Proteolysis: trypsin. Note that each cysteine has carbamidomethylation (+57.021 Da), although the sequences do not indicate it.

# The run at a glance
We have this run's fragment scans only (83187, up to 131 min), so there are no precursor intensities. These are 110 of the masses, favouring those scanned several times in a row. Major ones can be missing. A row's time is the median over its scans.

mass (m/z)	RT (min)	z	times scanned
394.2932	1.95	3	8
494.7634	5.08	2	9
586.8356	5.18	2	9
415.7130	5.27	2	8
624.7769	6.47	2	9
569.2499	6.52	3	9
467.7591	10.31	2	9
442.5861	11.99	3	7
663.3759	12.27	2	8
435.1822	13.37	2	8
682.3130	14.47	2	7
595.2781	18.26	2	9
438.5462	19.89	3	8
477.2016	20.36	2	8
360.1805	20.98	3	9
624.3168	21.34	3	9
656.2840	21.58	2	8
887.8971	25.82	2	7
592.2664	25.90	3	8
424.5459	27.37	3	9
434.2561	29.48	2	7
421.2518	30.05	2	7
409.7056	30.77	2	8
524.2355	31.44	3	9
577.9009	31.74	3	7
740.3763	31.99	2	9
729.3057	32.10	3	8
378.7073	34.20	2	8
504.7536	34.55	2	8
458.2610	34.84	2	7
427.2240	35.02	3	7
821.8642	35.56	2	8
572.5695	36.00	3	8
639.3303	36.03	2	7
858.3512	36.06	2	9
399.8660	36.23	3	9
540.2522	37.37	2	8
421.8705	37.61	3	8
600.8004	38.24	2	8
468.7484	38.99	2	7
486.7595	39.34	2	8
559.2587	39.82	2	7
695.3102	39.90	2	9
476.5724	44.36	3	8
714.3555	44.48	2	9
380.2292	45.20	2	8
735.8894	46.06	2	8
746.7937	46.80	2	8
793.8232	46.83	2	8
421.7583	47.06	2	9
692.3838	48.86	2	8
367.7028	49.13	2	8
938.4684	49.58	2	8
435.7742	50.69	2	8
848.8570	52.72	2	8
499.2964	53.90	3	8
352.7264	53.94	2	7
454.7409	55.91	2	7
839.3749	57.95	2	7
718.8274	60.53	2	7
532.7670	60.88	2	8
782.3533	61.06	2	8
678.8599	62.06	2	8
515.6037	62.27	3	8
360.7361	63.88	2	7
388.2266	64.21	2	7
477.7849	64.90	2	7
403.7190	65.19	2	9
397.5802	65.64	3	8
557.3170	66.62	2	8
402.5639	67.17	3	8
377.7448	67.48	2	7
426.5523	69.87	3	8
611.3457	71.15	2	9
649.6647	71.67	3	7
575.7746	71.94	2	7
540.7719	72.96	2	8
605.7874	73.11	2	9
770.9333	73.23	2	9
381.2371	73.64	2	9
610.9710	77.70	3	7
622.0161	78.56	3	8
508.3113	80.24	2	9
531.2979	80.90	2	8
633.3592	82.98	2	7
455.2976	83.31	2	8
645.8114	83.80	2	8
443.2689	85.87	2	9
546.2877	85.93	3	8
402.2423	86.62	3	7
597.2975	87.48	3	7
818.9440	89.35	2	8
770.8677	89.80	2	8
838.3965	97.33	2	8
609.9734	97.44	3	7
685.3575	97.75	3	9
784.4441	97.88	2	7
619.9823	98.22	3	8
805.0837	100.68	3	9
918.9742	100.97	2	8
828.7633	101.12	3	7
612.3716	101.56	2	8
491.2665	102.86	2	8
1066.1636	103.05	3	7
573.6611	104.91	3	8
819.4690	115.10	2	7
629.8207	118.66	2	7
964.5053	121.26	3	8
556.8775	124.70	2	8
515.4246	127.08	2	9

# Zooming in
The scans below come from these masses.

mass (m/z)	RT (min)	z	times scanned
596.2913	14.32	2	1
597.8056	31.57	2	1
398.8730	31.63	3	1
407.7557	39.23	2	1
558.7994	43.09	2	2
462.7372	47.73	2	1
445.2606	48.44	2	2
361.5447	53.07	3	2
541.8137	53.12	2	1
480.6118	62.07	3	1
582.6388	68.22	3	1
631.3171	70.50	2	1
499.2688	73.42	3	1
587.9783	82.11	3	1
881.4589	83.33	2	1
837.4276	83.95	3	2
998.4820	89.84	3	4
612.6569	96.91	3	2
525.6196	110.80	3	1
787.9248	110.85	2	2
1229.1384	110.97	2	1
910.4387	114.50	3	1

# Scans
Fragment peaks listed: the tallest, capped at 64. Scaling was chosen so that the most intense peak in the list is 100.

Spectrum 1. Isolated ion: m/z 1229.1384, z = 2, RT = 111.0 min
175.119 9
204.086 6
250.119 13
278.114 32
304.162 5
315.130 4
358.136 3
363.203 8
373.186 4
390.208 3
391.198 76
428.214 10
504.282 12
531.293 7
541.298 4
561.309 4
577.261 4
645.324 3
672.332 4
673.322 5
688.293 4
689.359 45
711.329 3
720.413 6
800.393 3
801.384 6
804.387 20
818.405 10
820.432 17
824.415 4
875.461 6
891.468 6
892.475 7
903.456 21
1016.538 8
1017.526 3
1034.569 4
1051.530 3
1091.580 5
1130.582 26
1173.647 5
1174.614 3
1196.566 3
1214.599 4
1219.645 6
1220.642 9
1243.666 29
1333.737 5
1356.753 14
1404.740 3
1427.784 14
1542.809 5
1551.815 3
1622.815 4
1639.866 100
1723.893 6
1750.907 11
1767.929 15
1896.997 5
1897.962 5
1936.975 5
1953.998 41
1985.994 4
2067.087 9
Candidate sequences:
#1 NYLIGEQPDAIINIVDGTNIER [very strong, 99%]
Peaks accounted for:
| m/z | ion |
|---|---|
| 175.119 | y1 |
| 250.119 | a2 |
| 278.114 | b2 |
| 304.162 | y2 |
| 315.130 | int GEQ |
| 363.203 | a3 |
| 373.186 | b3-H2O |
| 391.198 | b3 |
| 428.214 | int IGEQ |
| 504.282 | b4 |
| 531.293 | y4 |
| 561.309 | b5 |
| 672.332 | b6-H2O |
| 673.322 | b6-NH3 |
| 689.359 | y6 |
| 800.393 | b7-H2O |
| 801.384 | b7-NH3 |
| 804.387 | y7 |
| 818.405 | b7 |
| 820.432 | y15^2 |
| 875.461 | y16-H2O^2 |
| 903.456 | y8 |
| 1016.538 | y9 |
| 1130.582 | y10 |
| 1214.599 | b11 |
| 1243.666 | y11 |
| 1356.753 | y12 |
| 1427.784 | y13 |
| 1542.809 | y14 |
| 1639.866 | y15 |
| 1750.907 | b16-H2O |
| 1767.929 | y16 |
| 1936.975 | y18-NH3 |
| 1953.998 | y18 |
| 2067.087 | y19 |

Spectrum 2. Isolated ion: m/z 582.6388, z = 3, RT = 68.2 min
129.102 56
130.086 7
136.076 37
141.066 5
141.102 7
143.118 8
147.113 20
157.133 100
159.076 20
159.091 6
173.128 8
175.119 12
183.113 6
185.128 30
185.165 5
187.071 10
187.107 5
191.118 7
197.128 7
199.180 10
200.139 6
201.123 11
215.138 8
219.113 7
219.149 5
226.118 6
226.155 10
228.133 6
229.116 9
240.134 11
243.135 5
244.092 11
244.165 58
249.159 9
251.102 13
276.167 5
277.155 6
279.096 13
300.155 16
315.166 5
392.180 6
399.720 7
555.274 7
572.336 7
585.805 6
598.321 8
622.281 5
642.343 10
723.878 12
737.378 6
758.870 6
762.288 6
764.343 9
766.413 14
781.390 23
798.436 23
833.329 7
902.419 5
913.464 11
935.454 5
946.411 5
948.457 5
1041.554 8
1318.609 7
Candidate sequences:
#1 ALDYLEKDPETNIPK [very strong, 99%]
Peaks accounted for:
| m/z | ion |
|---|---|
| 129.102 | y1-H2O |
| 130.086 | y1-NH3 |
| 136.076 | imm. Y |
| 147.113 | y1 |
| 157.133 | a2 |
| 185.128 | b2 |
| 200.139 | int NI-CO |
| 201.123 | int LD-CO |
| 215.138 | int LE-CO |
| 226.155 | y2-H2O |
| 228.133 | int NI |
| 229.116 | int LD |
| 243.135 | int LE |
| 244.165 | y2 |
| 249.159 | int YL-CO |
| 251.102 | int DY-CO |
| 277.155 | int YL |
| 279.096 | int DY |
| 300.155 | b3 |
| 392.180 | int LDY |
| 399.720 | y7^2 |
| 555.274 | int PETNI |
| 572.336 | y5 |
| 585.805 | y10^2 |
| 642.343 | y11^2 |
| 723.878 | y12^2 |
| 781.390 | y13^2 |
| 798.436 | y7 |
| 913.464 | y8 |
| 948.457 | b8 |
| 1041.554 | y9 |

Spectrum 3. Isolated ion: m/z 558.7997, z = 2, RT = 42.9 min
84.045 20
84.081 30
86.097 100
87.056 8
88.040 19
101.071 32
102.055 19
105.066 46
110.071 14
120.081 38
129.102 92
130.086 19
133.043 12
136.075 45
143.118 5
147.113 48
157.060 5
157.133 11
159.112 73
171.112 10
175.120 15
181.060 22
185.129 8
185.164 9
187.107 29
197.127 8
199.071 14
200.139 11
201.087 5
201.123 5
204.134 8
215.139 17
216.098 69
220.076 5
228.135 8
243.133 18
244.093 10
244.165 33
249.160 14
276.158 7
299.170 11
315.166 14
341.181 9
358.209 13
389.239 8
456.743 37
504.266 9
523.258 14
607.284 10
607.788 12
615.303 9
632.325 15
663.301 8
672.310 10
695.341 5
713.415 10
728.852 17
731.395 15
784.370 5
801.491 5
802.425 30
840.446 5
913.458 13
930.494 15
Candidate sequences:
#1 SVQAVQDLEK [very strong, 99%]
Peaks accounted for:
| m/z | ion |
|---|---|
| 84.045 | imm. E-H2O |
| 84.081 | imm. K-NH3 |
| 86.097 | imm. L/I |
| 88.040 | imm. D |
| 101.071 | imm. Q |
| 102.055 | imm. E |
| 129.102 | y1-H2O |
| 130.086 | y1-NH3 |
| 147.113 | y1 |
| 159.112 | a2 |
| 187.107 | b2 |
| 276.158 | y2 |
| 299.170 | int VQA |
| 315.166 | b3 |
| 389.239 | y3 |
| 456.743 | y8-H2O^2 |
| 504.266 | y4 |
| 615.303 | y5-NH3 |
| 632.325 | y5 |
| 731.395 | y6 |
| 802.425 | y7 |
| 913.458 | y8-NH3 |
| 930.494 | y8 |

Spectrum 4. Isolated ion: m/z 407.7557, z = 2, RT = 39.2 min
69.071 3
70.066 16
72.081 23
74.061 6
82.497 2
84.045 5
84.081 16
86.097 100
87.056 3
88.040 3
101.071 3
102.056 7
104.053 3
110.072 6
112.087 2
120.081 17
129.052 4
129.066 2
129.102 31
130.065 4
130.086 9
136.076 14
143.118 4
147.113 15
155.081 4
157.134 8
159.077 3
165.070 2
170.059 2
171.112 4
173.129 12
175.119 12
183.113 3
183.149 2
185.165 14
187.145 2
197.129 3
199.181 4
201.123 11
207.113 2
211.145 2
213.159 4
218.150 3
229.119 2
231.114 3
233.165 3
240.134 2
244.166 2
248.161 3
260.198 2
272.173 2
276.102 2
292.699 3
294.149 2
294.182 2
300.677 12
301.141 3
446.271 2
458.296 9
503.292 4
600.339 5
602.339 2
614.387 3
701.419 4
Candidate sequences:
#1 ISGVPITK [strong, 95%]
Peaks accounted for:
| m/z | ion |
|---|---|
| 70.066 | imm. P |
| 72.081 | imm. V |
| 74.061 | imm. T |
| 84.081 | imm. K-NH3 |
| 86.097 | imm. L/I |
| 129.102 | y1-H2O |
| 130.086 | y1-NH3 |
| 147.113 | y1 |
| 173.129 | a2 |
| 183.113 | b2-H2O |
| 183.149 | int PI-CO |
| 197.129 | int VP |
| 201.123 | b2 |
| 211.145 | int PI |
| 240.134 | b3-H2O |
| 248.161 | y2 |
| 458.296 | y4 |
| 614.387 | y6 |
| 701.419 | y7 |

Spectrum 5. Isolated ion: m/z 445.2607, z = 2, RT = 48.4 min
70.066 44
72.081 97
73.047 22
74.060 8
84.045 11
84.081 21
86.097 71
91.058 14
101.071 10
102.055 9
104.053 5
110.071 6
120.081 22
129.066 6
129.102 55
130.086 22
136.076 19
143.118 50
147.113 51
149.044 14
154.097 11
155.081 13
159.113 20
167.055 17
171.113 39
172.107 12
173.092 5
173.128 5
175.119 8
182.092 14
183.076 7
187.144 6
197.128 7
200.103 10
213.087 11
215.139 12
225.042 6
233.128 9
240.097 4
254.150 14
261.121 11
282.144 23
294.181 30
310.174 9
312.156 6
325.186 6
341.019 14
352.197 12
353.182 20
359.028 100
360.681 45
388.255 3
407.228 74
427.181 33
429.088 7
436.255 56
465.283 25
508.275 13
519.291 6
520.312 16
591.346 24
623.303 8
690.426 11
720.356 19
Candidate sequences:
#1 QAVALPYK [very strong, 99%]
Peaks accounted for:
| m/z | ion |
|---|---|
| 70.066 | imm. P |
| 72.081 | imm. V |
| 84.045 | imm. Q-NH3 |
| 84.081 | imm. K-NH3 |
| 86.097 | imm. L/I |
| 101.071 | a1 |
| 129.102 | y1-H2O |
| 130.086 | y1-NH3 |
| 136.076 | imm. Y |
| 143.118 | int AV-CO |
| 147.113 | y1 |
| 171.113 | int AV |
| 172.107 | a2 |
| 182.092 | b2-H2O |
| 183.076 | b2-NH3 |
| 200.103 | b2 |
| 233.128 | int PY-CO |
| 261.121 | int PY |
| 282.144 | b3-NH3 |
| 310.174 | y2 |
| 352.197 | b4-H2O |
| 353.182 | b4-NH3 |
| 407.228 | y3 |
| 436.255 | prec-H2O^2 |
| 465.283 | b5-H2O |
| 520.312 | y4 |
| 591.346 | y5 |
| 690.426 | y6 |

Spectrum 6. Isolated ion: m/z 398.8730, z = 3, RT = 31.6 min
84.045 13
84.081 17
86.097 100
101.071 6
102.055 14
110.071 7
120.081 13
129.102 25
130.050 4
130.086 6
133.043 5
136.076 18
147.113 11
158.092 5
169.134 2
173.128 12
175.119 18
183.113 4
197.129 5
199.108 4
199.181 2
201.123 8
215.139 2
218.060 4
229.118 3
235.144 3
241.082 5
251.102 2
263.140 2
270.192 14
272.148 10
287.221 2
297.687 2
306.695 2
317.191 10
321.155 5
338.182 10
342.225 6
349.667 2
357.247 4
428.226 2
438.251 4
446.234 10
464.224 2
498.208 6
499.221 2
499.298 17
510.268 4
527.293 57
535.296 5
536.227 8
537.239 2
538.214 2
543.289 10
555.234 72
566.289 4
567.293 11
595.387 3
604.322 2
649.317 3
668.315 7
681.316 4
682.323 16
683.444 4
Candidate sequences:
#1 RLQEIGCYR [very strong, 99%]
Peaks accounted for:
| m/z | ion |
|---|---|
| 84.045 | imm. E-H2O |
| 86.097 | imm. L/I |
| 101.071 | imm. Q |
| 102.055 | imm. E |
| 133.043 | imm. C(cam) |
| 136.076 | imm. Y |
| 158.092 | y1-NH3 |
| 175.119 | y1 |
| 218.060 | int GC |
| 270.192 | b2 |
| 321.155 | y2-NH3 |
| 338.182 | y2 |
| 498.208 | y3 |
| 499.298 | a4 |
| 510.268 | b4-NH3 |
| 527.293 | b4 |
| 555.234 | y4 |
| 668.315 | y5 |

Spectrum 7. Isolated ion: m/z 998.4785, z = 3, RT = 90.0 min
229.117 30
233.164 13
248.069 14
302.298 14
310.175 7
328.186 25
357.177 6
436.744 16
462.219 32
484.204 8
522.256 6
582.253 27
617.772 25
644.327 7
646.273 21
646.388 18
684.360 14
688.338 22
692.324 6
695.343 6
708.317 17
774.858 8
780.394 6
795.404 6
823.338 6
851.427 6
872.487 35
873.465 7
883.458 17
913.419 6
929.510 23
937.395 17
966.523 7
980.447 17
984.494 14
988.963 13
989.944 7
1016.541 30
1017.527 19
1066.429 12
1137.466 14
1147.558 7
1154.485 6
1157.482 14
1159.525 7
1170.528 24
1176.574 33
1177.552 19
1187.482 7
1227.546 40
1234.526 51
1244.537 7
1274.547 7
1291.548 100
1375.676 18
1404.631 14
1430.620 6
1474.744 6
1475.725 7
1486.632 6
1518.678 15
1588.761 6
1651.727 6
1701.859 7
Candidate sequences:
#1 AKQQLDAGATYLDVNIGPAENDGEDLM[+15.9949]K via the M+1 peak [very strong, 99%]
Peaks accounted for:
| m/z | ion |
|---|---|
| 229.117 | int LD |
| 328.186 | int LDV |
| 357.177 | int QLD |
| 522.256 | y4 |
| 617.772 | y11^2 |
| 646.273 | y12^2 |
| 684.360 | b6 |
| 688.338 | b13^2 |
| 708.317 | y6 |
| 795.404 | b8-NH3 |
| 823.338 | y7 |
| 851.427 | b16^2 |
| 883.458 | b9 |
| 937.395 | y8 |
| 984.494 | b10 |
| 1066.429 | y9 |
| 1137.466 | y10 |
| 1147.558 | b11 |
| 1170.528 | y11-CH4SO |
| 1227.546 | b24-NH3^2 |
| 1234.526 | y11 |
| 1291.548 | y12 |
| 1375.676 | b13 |
| 1404.631 | y13 |
| 1474.744 | b14 |
| 1518.678 | y14 |
| 1588.761 | b15 |
| 1701.859 | b16 |

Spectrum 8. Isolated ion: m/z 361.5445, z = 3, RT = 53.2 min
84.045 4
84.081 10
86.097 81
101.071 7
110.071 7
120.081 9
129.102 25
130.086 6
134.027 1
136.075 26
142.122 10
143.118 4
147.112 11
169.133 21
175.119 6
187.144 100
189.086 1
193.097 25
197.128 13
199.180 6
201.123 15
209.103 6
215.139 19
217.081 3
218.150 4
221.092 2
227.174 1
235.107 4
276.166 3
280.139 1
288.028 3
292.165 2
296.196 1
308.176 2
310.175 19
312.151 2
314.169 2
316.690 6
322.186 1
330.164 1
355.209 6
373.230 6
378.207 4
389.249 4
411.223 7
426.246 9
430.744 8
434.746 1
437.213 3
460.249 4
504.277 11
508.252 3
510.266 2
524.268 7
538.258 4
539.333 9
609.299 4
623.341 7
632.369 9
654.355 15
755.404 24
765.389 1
Candidate sequences:
#1 TIITDIAHAK [very strong, 99%]
Peaks accounted for:
| m/z | ion |
|---|---|
| 84.081 | imm. K-NH3 |
| 86.097 | imm. L/I |
| 110.071 | imm. H |
| 129.102 | y1-H2O |
| 130.086 | y1-NH3 |
| 147.112 | y1 |
| 187.144 | a2 |
| 189.086 | int TD-CO |
| 197.128 | b2-H2O |
| 199.180 | int II-CO |
| 201.123 | y2-NH3 |
| 209.103 | int AH |
| 215.139 | b2 |
| 217.081 | int TD |
| 218.150 | y2 |
| 227.174 | int II |
| 280.139 | int AHA |
| 322.186 | int IAH |
| 330.164 | int ITD |
| 355.209 | y3 |
| 378.207 | y7^2 |
| 426.246 | y4 |
| 434.746 | y8^2 |
| 437.213 | int DIAH |
| 539.333 | y5 |
| 654.355 | y6 |
| 755.404 | y7 |

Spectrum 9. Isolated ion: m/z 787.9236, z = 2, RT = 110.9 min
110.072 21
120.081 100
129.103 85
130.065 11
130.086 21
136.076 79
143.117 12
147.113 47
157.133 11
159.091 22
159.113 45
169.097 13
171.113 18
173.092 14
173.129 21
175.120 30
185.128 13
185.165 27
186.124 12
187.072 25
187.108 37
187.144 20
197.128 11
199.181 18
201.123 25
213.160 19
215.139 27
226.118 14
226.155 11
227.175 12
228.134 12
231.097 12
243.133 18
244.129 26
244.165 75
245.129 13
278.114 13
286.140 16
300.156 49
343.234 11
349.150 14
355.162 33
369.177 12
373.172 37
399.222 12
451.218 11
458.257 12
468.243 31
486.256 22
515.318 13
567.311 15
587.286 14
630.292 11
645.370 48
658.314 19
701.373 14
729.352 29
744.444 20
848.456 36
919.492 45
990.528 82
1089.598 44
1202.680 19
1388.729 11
Candidate sequences:
#1 SVGELVAAFADATVPK [very strong, 99%]
Peaks accounted for:
| m/z | ion |
|---|---|
| 120.081 | imm. F |
| 129.103 | y1-H2O |
| 130.086 | y1-NH3 |
| 143.117 | int VA-CO |
| 147.113 | y1 |
| 159.113 | a2 |
| 169.097 | b2-H2O |
| 171.113 | int VA |
| 173.092 | int AT |
| 173.129 | int TV-CO |
| 185.165 | int LV-CO |
| 187.072 | int GE |
| 187.108 | b2 |
| 197.128 | int VP |
| 201.123 | int TV |
| 213.160 | int LV |
| 215.139 | int EL-CO |
| 226.118 | b3-H2O |
| 226.155 | y2-H2O |
| 243.133 | int EL |
| 244.129 | b3 |
| 244.165 | y2 |
| 286.140 | int VGE |
| 300.156 | int GEL |
| 343.234 | y3 |
| 355.162 | b4-H2O |
| 373.172 | b4 |
| 399.222 | int VGEL |
| 468.243 | b5-H2O |
| 486.256 | b5 |
| 515.318 | y5 |
| 567.311 | b6-H2O |
| 848.456 | y8 |
| 919.492 | y9 |
| 990.528 | y10 |
| 1089.598 | y11 |
| 1202.680 | y12 |
| 1388.729 | y14 |

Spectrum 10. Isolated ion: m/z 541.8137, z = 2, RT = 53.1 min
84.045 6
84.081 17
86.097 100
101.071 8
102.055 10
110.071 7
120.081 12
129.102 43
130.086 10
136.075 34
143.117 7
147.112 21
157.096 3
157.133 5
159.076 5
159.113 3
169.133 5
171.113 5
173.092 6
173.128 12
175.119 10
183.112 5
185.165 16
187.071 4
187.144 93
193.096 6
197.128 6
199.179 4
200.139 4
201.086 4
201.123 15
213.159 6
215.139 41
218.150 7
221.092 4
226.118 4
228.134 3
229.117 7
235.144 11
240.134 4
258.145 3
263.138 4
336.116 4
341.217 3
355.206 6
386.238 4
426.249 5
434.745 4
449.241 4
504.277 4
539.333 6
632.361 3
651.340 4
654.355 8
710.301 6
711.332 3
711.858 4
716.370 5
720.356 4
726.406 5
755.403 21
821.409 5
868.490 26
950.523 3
The same neutral mass as scan 8, in a different charge state and at about the same time. The peaks in common include scan 8's y1, y2, y3, y4, y5, y6, y7 and y8^2.
Candidate sequences:
#1 TIITDIAHAK [very strong, 99%]
Peaks accounted for:
| m/z | ion |
|---|---|
| 84.081 | imm. K-NH3 |
| 86.097 | imm. L/I |
| 110.071 | imm. H |
| 129.102 | y1-H2O |
| 130.086 | y1-NH3 |
| 147.112 | y1 |
| 187.144 | a2 |
| 197.128 | b2-H2O |
| 200.139 | y2-H2O |
| 201.123 | y2-NH3 |
| 215.139 | b2 |
| 218.150 | y2 |
| 229.117 | int DI |
| 355.206 | y3 |
| 426.249 | y4 |
| 434.745 | y8^2 |
| 539.333 | y5 |
| 654.355 | y6 |
| 755.403 | y7 |
| 868.490 | y8 |

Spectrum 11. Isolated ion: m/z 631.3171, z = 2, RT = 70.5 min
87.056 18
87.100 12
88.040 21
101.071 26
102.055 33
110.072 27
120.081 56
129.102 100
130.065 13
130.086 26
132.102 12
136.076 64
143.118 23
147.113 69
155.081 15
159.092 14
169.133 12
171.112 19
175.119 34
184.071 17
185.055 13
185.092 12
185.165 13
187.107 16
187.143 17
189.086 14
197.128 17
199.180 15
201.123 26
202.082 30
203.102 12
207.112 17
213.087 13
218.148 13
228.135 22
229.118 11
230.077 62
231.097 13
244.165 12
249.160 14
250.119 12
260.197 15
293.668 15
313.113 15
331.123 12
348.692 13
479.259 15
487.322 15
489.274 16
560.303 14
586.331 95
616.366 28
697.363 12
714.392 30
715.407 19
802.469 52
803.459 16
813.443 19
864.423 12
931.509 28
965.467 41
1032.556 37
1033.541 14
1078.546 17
Candidate sequences: no confident match

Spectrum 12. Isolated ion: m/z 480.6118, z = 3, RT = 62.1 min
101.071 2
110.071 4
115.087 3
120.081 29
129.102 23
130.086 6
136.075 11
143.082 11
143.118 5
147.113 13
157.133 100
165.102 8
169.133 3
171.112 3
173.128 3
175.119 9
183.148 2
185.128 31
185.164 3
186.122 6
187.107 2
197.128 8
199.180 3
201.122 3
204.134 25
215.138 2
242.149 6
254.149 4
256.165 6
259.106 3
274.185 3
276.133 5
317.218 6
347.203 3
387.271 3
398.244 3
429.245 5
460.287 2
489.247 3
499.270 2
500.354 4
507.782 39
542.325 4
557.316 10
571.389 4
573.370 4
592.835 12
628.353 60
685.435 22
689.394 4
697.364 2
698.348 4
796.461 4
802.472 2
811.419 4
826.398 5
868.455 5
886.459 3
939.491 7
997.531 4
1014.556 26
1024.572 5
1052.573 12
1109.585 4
Candidate sequences:
#1 AIAAVPSRDELLGK [very strong, 99%]
Peaks accounted for:
| m/z | ion |
|---|---|
| 115.087 | int AA-CO |
| 129.102 | y1-H2O |
| 130.086 | y1-NH3 |
| 143.082 | int AA |
| 143.118 | int AV-CO |
| 147.113 | y1 |
| 157.133 | a2 |
| 169.133 | int VP-CO |
| 171.112 | int AV |
| 185.128 | b2 |
| 186.122 | y2-H2O |
| 187.107 | y2-NH3 |
| 197.128 | int VP |
| 204.134 | y2 |
| 242.149 | int AAV |
| 256.165 | b3 |
| 317.218 | y3 |
| 499.270 | y9-NH3^2 |
| 507.782 | y9^2 |
| 557.316 | y10^2 |
| 592.835 | y11^2 |
| 628.353 | y12^2 |
| 698.348 | int PSRDEL |
| 997.531 | y9-NH3 |
| 1014.556 | y9 |

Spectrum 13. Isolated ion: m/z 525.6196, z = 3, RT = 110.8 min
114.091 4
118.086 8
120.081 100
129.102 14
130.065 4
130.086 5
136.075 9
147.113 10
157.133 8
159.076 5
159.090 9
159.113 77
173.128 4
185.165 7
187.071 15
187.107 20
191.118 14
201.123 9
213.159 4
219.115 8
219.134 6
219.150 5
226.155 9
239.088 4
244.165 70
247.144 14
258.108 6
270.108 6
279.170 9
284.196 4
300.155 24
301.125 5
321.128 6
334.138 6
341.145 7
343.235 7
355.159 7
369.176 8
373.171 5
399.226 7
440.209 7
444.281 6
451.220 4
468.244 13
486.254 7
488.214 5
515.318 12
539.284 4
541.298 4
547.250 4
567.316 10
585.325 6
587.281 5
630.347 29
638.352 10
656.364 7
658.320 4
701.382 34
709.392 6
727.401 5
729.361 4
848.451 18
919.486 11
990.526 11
The same neutral mass as scan 9, at another charge and at about the same time. Recurring here: that scan's b5, y1, y2, y3, y5, y8, y9 and y10.
Candidate sequences:
#1 SVGELVAAFADATVPK [very strong, 99%]
Peaks accounted for:
| m/z | ion |
|---|---|
| 120.081 | imm. F |
| 129.102 | y1-H2O |
| 130.086 | y1-NH3 |
| 147.113 | y1 |
| 159.076 | int GE-CO |
| 159.113 | a2 |
| 173.128 | int TV-CO |
| 185.165 | int LV-CO |
| 187.071 | int GE |
| 187.107 | b2 |
| 201.123 | int TV |
| 213.159 | int LV |
| 226.155 | y2-H2O |
| 244.165 | y2 |
| 258.108 | int ADA |
| 284.196 | int LVA |
| 300.155 | int GEL |
| 334.138 | int FAD |
| 343.235 | y3 |
| 355.159 | b4-H2O |
| 373.171 | b4 |
| 399.226 | int VGEL |
| 444.281 | y4 |
| 468.244 | b5-H2O |
| 486.254 | b5 |
| 515.318 | y5 |
| 567.316 | b6-H2O |
| 585.325 | b6 |
| 630.347 | y6 |
| 638.352 | b7-H2O |
| 656.364 | b7 |
| 701.382 | y7 |
| 709.392 | b8-H2O |
| 727.401 | b8 |
| 848.451 | y8 |
| 919.486 | y9 |
| 990.526 | y10 |

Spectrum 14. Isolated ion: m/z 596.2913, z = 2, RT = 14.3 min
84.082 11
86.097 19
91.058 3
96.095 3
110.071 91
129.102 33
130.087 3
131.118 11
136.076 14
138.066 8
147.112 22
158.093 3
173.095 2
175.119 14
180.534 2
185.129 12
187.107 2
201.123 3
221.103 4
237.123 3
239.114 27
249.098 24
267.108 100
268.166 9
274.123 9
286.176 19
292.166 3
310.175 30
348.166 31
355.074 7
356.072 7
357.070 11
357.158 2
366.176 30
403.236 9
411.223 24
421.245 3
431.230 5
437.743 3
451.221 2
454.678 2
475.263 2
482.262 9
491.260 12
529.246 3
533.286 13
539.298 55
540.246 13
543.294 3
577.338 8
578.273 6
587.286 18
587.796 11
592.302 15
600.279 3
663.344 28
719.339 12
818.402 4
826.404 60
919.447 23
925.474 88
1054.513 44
Candidate sequences:
#1 HEVYATGTTGR [very strong, 99%]
Peaks accounted for:
| m/z | ion |
|---|---|
| 110.071 | imm. H |
| 136.076 | imm. Y |
| 158.093 | y1-NH3 |
| 175.119 | y1 |
| 237.123 | y5-H2O^2 |
| 239.114 | a2 |
| 249.098 | b2-H2O |
| 267.108 | b2 |
| 348.166 | b3-H2O |
| 366.176 | b3 |
| 491.260 | y5 |
| 529.246 | b4 |
| 587.286 | prec-H2O^2 |
| 592.302 | y6 |
| 600.279 | b5 |
| 663.344 | y7 |
| 826.404 | y8 |
| 925.474 | y9 |
| 1054.513 | y10 |

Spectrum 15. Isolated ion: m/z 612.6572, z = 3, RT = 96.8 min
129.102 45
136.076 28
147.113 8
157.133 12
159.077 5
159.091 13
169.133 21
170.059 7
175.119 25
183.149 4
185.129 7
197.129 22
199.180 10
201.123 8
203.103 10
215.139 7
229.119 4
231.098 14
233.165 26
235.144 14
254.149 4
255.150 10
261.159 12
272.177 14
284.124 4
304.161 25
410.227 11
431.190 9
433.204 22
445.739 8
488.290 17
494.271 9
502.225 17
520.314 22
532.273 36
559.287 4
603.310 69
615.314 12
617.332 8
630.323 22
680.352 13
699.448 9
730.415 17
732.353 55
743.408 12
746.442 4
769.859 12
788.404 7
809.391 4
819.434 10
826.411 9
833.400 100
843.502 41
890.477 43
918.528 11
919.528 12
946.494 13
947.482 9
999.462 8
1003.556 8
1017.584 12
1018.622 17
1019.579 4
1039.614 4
Candidate sequences:
#1 FLKPGFEAITEAVEER [very strong, 99%]
Peaks accounted for:
| m/z | ion |
|---|---|
| 157.133 | int AI-CO |
| 175.119 | y1 |
| 185.129 | int AI |
| 197.129 | int IT-H2O |
| 201.123 | int VE-CO |
| 203.103 | int TE-CO |
| 215.139 | int IT |
| 229.119 | int VE |
| 231.098 | int TE |
| 233.165 | a2 |
| 235.144 | b4-NH3^2 |
| 261.159 | b2 |
| 304.161 | y2 |
| 410.227 | b7^2 |
| 431.190 | int PGFE |
| 433.204 | y3 |
| 445.739 | b8^2 |
| 532.273 | y4 |
| 603.310 | y5 |
| 615.314 | int PGFEAI |
| 617.332 | b11^2 |
| 732.353 | y6 |
| 788.404 | y14^2 |
| 819.434 | b7 |
| 833.400 | y7 |
| 890.477 | b8 |
| 1003.556 | b9 |

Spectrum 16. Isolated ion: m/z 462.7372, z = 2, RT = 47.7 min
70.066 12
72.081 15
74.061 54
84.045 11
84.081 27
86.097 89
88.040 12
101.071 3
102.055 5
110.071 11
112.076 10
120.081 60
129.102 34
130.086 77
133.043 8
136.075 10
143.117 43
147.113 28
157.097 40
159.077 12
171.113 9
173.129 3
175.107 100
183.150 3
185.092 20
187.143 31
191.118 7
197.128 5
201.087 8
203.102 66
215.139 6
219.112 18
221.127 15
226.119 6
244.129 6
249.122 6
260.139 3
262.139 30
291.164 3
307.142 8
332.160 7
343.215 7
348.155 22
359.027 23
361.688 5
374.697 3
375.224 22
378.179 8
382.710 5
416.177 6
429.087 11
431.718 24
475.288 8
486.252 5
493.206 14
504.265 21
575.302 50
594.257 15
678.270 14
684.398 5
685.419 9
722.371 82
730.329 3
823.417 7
Candidate sequences:
#1 TTFAELDK [very strong, 99%]
Peaks accounted for:
| m/z | ion |
|---|---|
| 74.061 | a1 |
| 84.045 | imm. E-H2O |
| 84.081 | imm. K-NH3 |
| 86.097 | imm. L/I |
| 88.040 | imm. D |
| 102.055 | imm. E |
| 120.081 | imm. F |
| 129.102 | y1-H2O |
| 130.086 | y1-NH3 |
| 147.113 | y1 |
| 175.107 | a2 |
| 185.092 | b2-H2O |
| 191.118 | int FA-CO |
| 201.087 | int AE |
| 203.102 | b2 |
| 219.112 | int FA |
| 221.127 | int TF-CO |
| 244.129 | y2-H2O |
| 249.122 | int TF |
| 262.139 | y2 |
| 332.160 | b3-H2O |
| 348.155 | int FAE |
| 361.688 | y6^2 |
| 375.224 | y3 |
| 486.252 | y4-H2O |
| 504.265 | y4 |
| 575.302 | y5 |
| 722.371 | y6 |
| 823.417 | y7 |

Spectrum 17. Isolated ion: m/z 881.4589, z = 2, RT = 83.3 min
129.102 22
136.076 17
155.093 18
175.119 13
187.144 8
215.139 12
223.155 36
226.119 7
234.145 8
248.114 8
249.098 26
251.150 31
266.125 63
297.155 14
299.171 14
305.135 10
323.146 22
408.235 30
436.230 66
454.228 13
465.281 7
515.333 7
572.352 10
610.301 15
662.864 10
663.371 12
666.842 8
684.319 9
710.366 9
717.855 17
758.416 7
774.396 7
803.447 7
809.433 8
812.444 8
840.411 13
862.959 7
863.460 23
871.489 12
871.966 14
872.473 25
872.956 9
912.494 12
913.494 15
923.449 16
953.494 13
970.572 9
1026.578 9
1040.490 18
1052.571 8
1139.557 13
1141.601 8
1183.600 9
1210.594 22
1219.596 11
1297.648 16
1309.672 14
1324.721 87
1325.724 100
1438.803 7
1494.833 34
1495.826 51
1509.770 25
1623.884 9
Candidate sequences:
#1 TLIHNMVVGVTEGYTK [strong, 90%]
Peaks accounted for:
| m/z | ion |
|---|---|
| 129.102 | y1-H2O |
| 136.076 | imm. Y |
| 187.144 | a2 |
| 215.139 | b2 |
| 465.281 | b4 |
| 710.366 | b6 |
| 717.855 | y13^2 |
| 774.396 | y14^2 |
| 809.433 | b7 |
| 872.956 | prec-NH3^2 |
| 953.494 | y9 |
| 1052.571 | y10 |
| 1183.600 | y11 |
| 1297.648 | y12 |
Further peaks fit a co-eluting peptide: HQGLPQEVLNENLLR, charge 2, m/z 880.48; its peaks: y1 175.119, b2 266.125, b3 323.146, b4 436.230, y4 515.333, y6 758.416, y8 970.572, y11 1324.721, y13 1494.833

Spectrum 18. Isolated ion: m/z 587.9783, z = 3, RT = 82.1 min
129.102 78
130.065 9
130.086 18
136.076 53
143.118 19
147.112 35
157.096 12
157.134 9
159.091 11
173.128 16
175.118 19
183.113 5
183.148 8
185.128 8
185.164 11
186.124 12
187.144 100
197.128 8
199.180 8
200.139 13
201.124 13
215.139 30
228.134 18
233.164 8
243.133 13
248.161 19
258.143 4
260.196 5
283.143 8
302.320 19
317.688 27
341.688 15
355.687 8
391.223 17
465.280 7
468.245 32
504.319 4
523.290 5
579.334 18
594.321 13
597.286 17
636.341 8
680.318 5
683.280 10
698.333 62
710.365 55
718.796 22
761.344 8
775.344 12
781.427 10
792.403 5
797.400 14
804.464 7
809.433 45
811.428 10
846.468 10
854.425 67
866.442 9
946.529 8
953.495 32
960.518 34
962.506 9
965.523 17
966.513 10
The same neutral mass as scan 17, in a different charge state. Shared peaks include that scan's b2, b4, b6, b7 and y9.
Candidate sequences:
#1 TLIHNMVVGVTEGYTK [very strong, 99%]
Peaks accounted for:
| m/z | ion |
|---|---|
| 129.102 | y1-H2O |
| 130.086 | y1-NH3 |
| 136.076 | imm. Y |
| 147.112 | y1 |
| 157.096 | int VG |
| 173.128 | int VT-CO |
| 183.113 | int VT-H2O |
| 187.144 | a2 |
| 197.128 | b2-H2O |
| 201.124 | int VT |
| 215.139 | b2 |
| 248.161 | y2 |
| 258.143 | int GVT |
| 355.687 | b6^2 |
| 465.280 | b4 |
| 468.245 | y4 |
| 597.286 | y5 |
| 680.318 | y6-H2O |
| 698.333 | y6 |
| 710.365 | b6 |
| 792.403 | b7-NH3 |
| 797.400 | y7 |
| 809.433 | b7 |
| 854.425 | y8 |
| 953.495 | y9 |
| 965.523 | b9 |

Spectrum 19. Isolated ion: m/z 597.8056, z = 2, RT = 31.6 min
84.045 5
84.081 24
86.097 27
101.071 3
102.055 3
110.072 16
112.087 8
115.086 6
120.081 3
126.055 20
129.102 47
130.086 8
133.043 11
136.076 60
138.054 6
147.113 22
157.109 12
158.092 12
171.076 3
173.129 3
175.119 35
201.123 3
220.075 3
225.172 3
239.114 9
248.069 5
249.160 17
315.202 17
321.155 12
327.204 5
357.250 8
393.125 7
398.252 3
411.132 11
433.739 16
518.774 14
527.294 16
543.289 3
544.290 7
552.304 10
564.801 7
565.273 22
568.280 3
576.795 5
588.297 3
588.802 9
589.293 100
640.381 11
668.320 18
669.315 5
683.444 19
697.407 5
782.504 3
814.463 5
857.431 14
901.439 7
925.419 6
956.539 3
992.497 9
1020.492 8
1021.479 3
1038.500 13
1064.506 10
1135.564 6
Same neutral mass as scan 6, at another charge and at about the same time. The peaks in common include that scan's b4, y1 and y5.
Candidate sequences:
#1 RLQEIGCYR [very strong, 99%]
Peaks accounted for:
| m/z | ion |
|---|---|
| 84.045 | imm. E-H2O |
| 86.097 | imm. L/I |
| 101.071 | imm. Q |
| 102.055 | imm. E |
| 112.087 | imm. R-NH3 |
| 133.043 | imm. C(cam) |
| 136.076 | imm. Y |
| 157.109 | y1-H2O |
| 158.092 | y1-NH3 |
| 175.119 | y1 |
| 321.155 | y2-NH3 |
| 398.252 | b3 |
| 527.294 | b4 |
| 588.802 | prec-H2O^2 |
| 589.293 | prec-NH3^2 |
| 640.381 | b5 |
| 668.320 | y5 |
| 697.407 | b6 |
| 857.431 | b7 |
| 925.419 | y7 |
| 992.497 | a8 |
| 1020.492 | b8 |
| 1021.479 | y8-NH3 |
| 1038.500 | y8 |

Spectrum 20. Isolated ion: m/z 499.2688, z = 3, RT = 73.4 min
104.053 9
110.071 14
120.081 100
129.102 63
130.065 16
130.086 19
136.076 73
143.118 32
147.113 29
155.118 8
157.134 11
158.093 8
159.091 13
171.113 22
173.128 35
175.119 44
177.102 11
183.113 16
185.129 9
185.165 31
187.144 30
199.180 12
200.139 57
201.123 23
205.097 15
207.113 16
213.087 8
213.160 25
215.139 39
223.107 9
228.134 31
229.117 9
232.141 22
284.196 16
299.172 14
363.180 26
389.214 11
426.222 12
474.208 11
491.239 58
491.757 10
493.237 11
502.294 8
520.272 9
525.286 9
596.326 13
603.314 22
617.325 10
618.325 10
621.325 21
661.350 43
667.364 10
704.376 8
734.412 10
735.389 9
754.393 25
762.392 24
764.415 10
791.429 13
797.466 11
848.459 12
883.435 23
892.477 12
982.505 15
Candidate sequences:
#1 KLYDTLTGIQMGR [very strong, 99%]
Peaks accounted for:
| m/z | ion |
|---|---|
| 104.053 | imm. M |
| 136.076 | imm. Y |
| 158.093 | y1-NH3 |
| 175.119 | y1 |
| 232.141 | y2 |
| 299.172 | int GIQ |
| 363.180 | y3 |
| 474.208 | y4-NH3 |
| 491.239 | y4 |
| 520.272 | b4 |
| 603.314 | b5-H2O |
| 621.325 | b5 |
| 661.350 | y6 |
| 734.412 | b6 |
| 762.392 | y7 |
| 892.477 | b8 |

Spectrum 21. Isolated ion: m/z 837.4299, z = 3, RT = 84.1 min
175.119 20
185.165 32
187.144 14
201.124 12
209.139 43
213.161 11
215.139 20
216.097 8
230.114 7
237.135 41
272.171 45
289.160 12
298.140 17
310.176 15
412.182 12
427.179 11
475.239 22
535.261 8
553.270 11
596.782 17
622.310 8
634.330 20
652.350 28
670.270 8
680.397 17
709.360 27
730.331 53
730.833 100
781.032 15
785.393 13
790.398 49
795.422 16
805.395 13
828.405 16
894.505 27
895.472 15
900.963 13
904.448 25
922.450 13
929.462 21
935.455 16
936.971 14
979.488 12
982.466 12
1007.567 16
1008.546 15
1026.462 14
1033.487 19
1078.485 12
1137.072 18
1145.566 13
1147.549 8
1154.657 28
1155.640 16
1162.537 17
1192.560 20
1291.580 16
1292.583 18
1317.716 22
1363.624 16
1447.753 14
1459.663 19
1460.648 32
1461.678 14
Candidate sequences:
#1 HVNTTVGPEQEYFLVDKELYK via the M+1 peak [very strong, 99%]
Peaks accounted for:
| m/z | ion |
|---|---|
| 209.139 | a2 |
| 237.135 | b2 |
| 310.176 | y2 |
| 412.182 | int GPEQ |
| 535.261 | b5-H2O |
| 553.270 | b5 |
| 596.782 | b11^2 |
| 634.330 | b6-H2O |
| 652.350 | b6 |
| 680.397 | y5 |
| 709.360 | b7 |
| 795.422 | y6 |
| 894.505 | y7 |
| 900.963 | y14^2 |
| 929.462 | y15^2 |
| 935.455 | b9 |
| 979.488 | b17^2 |
| 1007.567 | y8 |
| 1137.072 | y19^2 |
| 1154.657 | y9 |
| 1192.560 | b11 |
| 1317.716 | y10 |

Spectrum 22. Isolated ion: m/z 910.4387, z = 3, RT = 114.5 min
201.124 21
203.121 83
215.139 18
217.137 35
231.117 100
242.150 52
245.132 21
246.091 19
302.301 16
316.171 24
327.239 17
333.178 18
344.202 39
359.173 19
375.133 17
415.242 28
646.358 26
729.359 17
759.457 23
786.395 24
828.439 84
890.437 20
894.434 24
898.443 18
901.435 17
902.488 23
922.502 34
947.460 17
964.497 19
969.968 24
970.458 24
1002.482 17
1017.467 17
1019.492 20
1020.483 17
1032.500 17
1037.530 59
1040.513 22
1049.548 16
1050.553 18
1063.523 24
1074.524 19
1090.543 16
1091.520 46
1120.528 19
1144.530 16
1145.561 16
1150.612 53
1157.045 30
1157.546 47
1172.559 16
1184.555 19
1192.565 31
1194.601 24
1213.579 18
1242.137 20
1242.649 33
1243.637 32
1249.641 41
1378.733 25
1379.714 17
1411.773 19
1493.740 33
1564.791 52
Candidate sequences: unassigned

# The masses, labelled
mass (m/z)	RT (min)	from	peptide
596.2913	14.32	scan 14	HEVYATGTTGR
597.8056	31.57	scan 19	RLQEIGCYR
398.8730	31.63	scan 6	RLQEIGCYR
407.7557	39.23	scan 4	ISGVPITK
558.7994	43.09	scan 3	SVQAVQDLEK
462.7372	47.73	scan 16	TTFAELDK
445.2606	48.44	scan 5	QAVALPYK
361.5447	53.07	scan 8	TIITDIAHAK
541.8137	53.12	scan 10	TIITDIAHAK
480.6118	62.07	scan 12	AIAAVPSRDELLGK
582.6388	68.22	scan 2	ALDYLEKDPETNIPK
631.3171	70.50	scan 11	no label
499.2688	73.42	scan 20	KLYDTLTGIQMGR
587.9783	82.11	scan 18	TLIHNMVVGVTEGYTK
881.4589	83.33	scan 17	TLIHNMVVGVTEGYTK
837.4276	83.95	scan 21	HVNTTVGPEQEYFLVDKELYK via the M+1 peak
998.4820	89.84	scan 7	AKQQLDAGATYLDVNIGPAENDGEDLM[+15.9949]K via the M+1 peak
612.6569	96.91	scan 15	FLKPGFEAITEAVEER
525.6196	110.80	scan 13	SVGELVAAFADATVPK
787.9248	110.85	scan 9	SVGELVAAFADATVPK
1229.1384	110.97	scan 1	NYLIGEQPDAIINIVDGTNIER
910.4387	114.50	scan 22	no label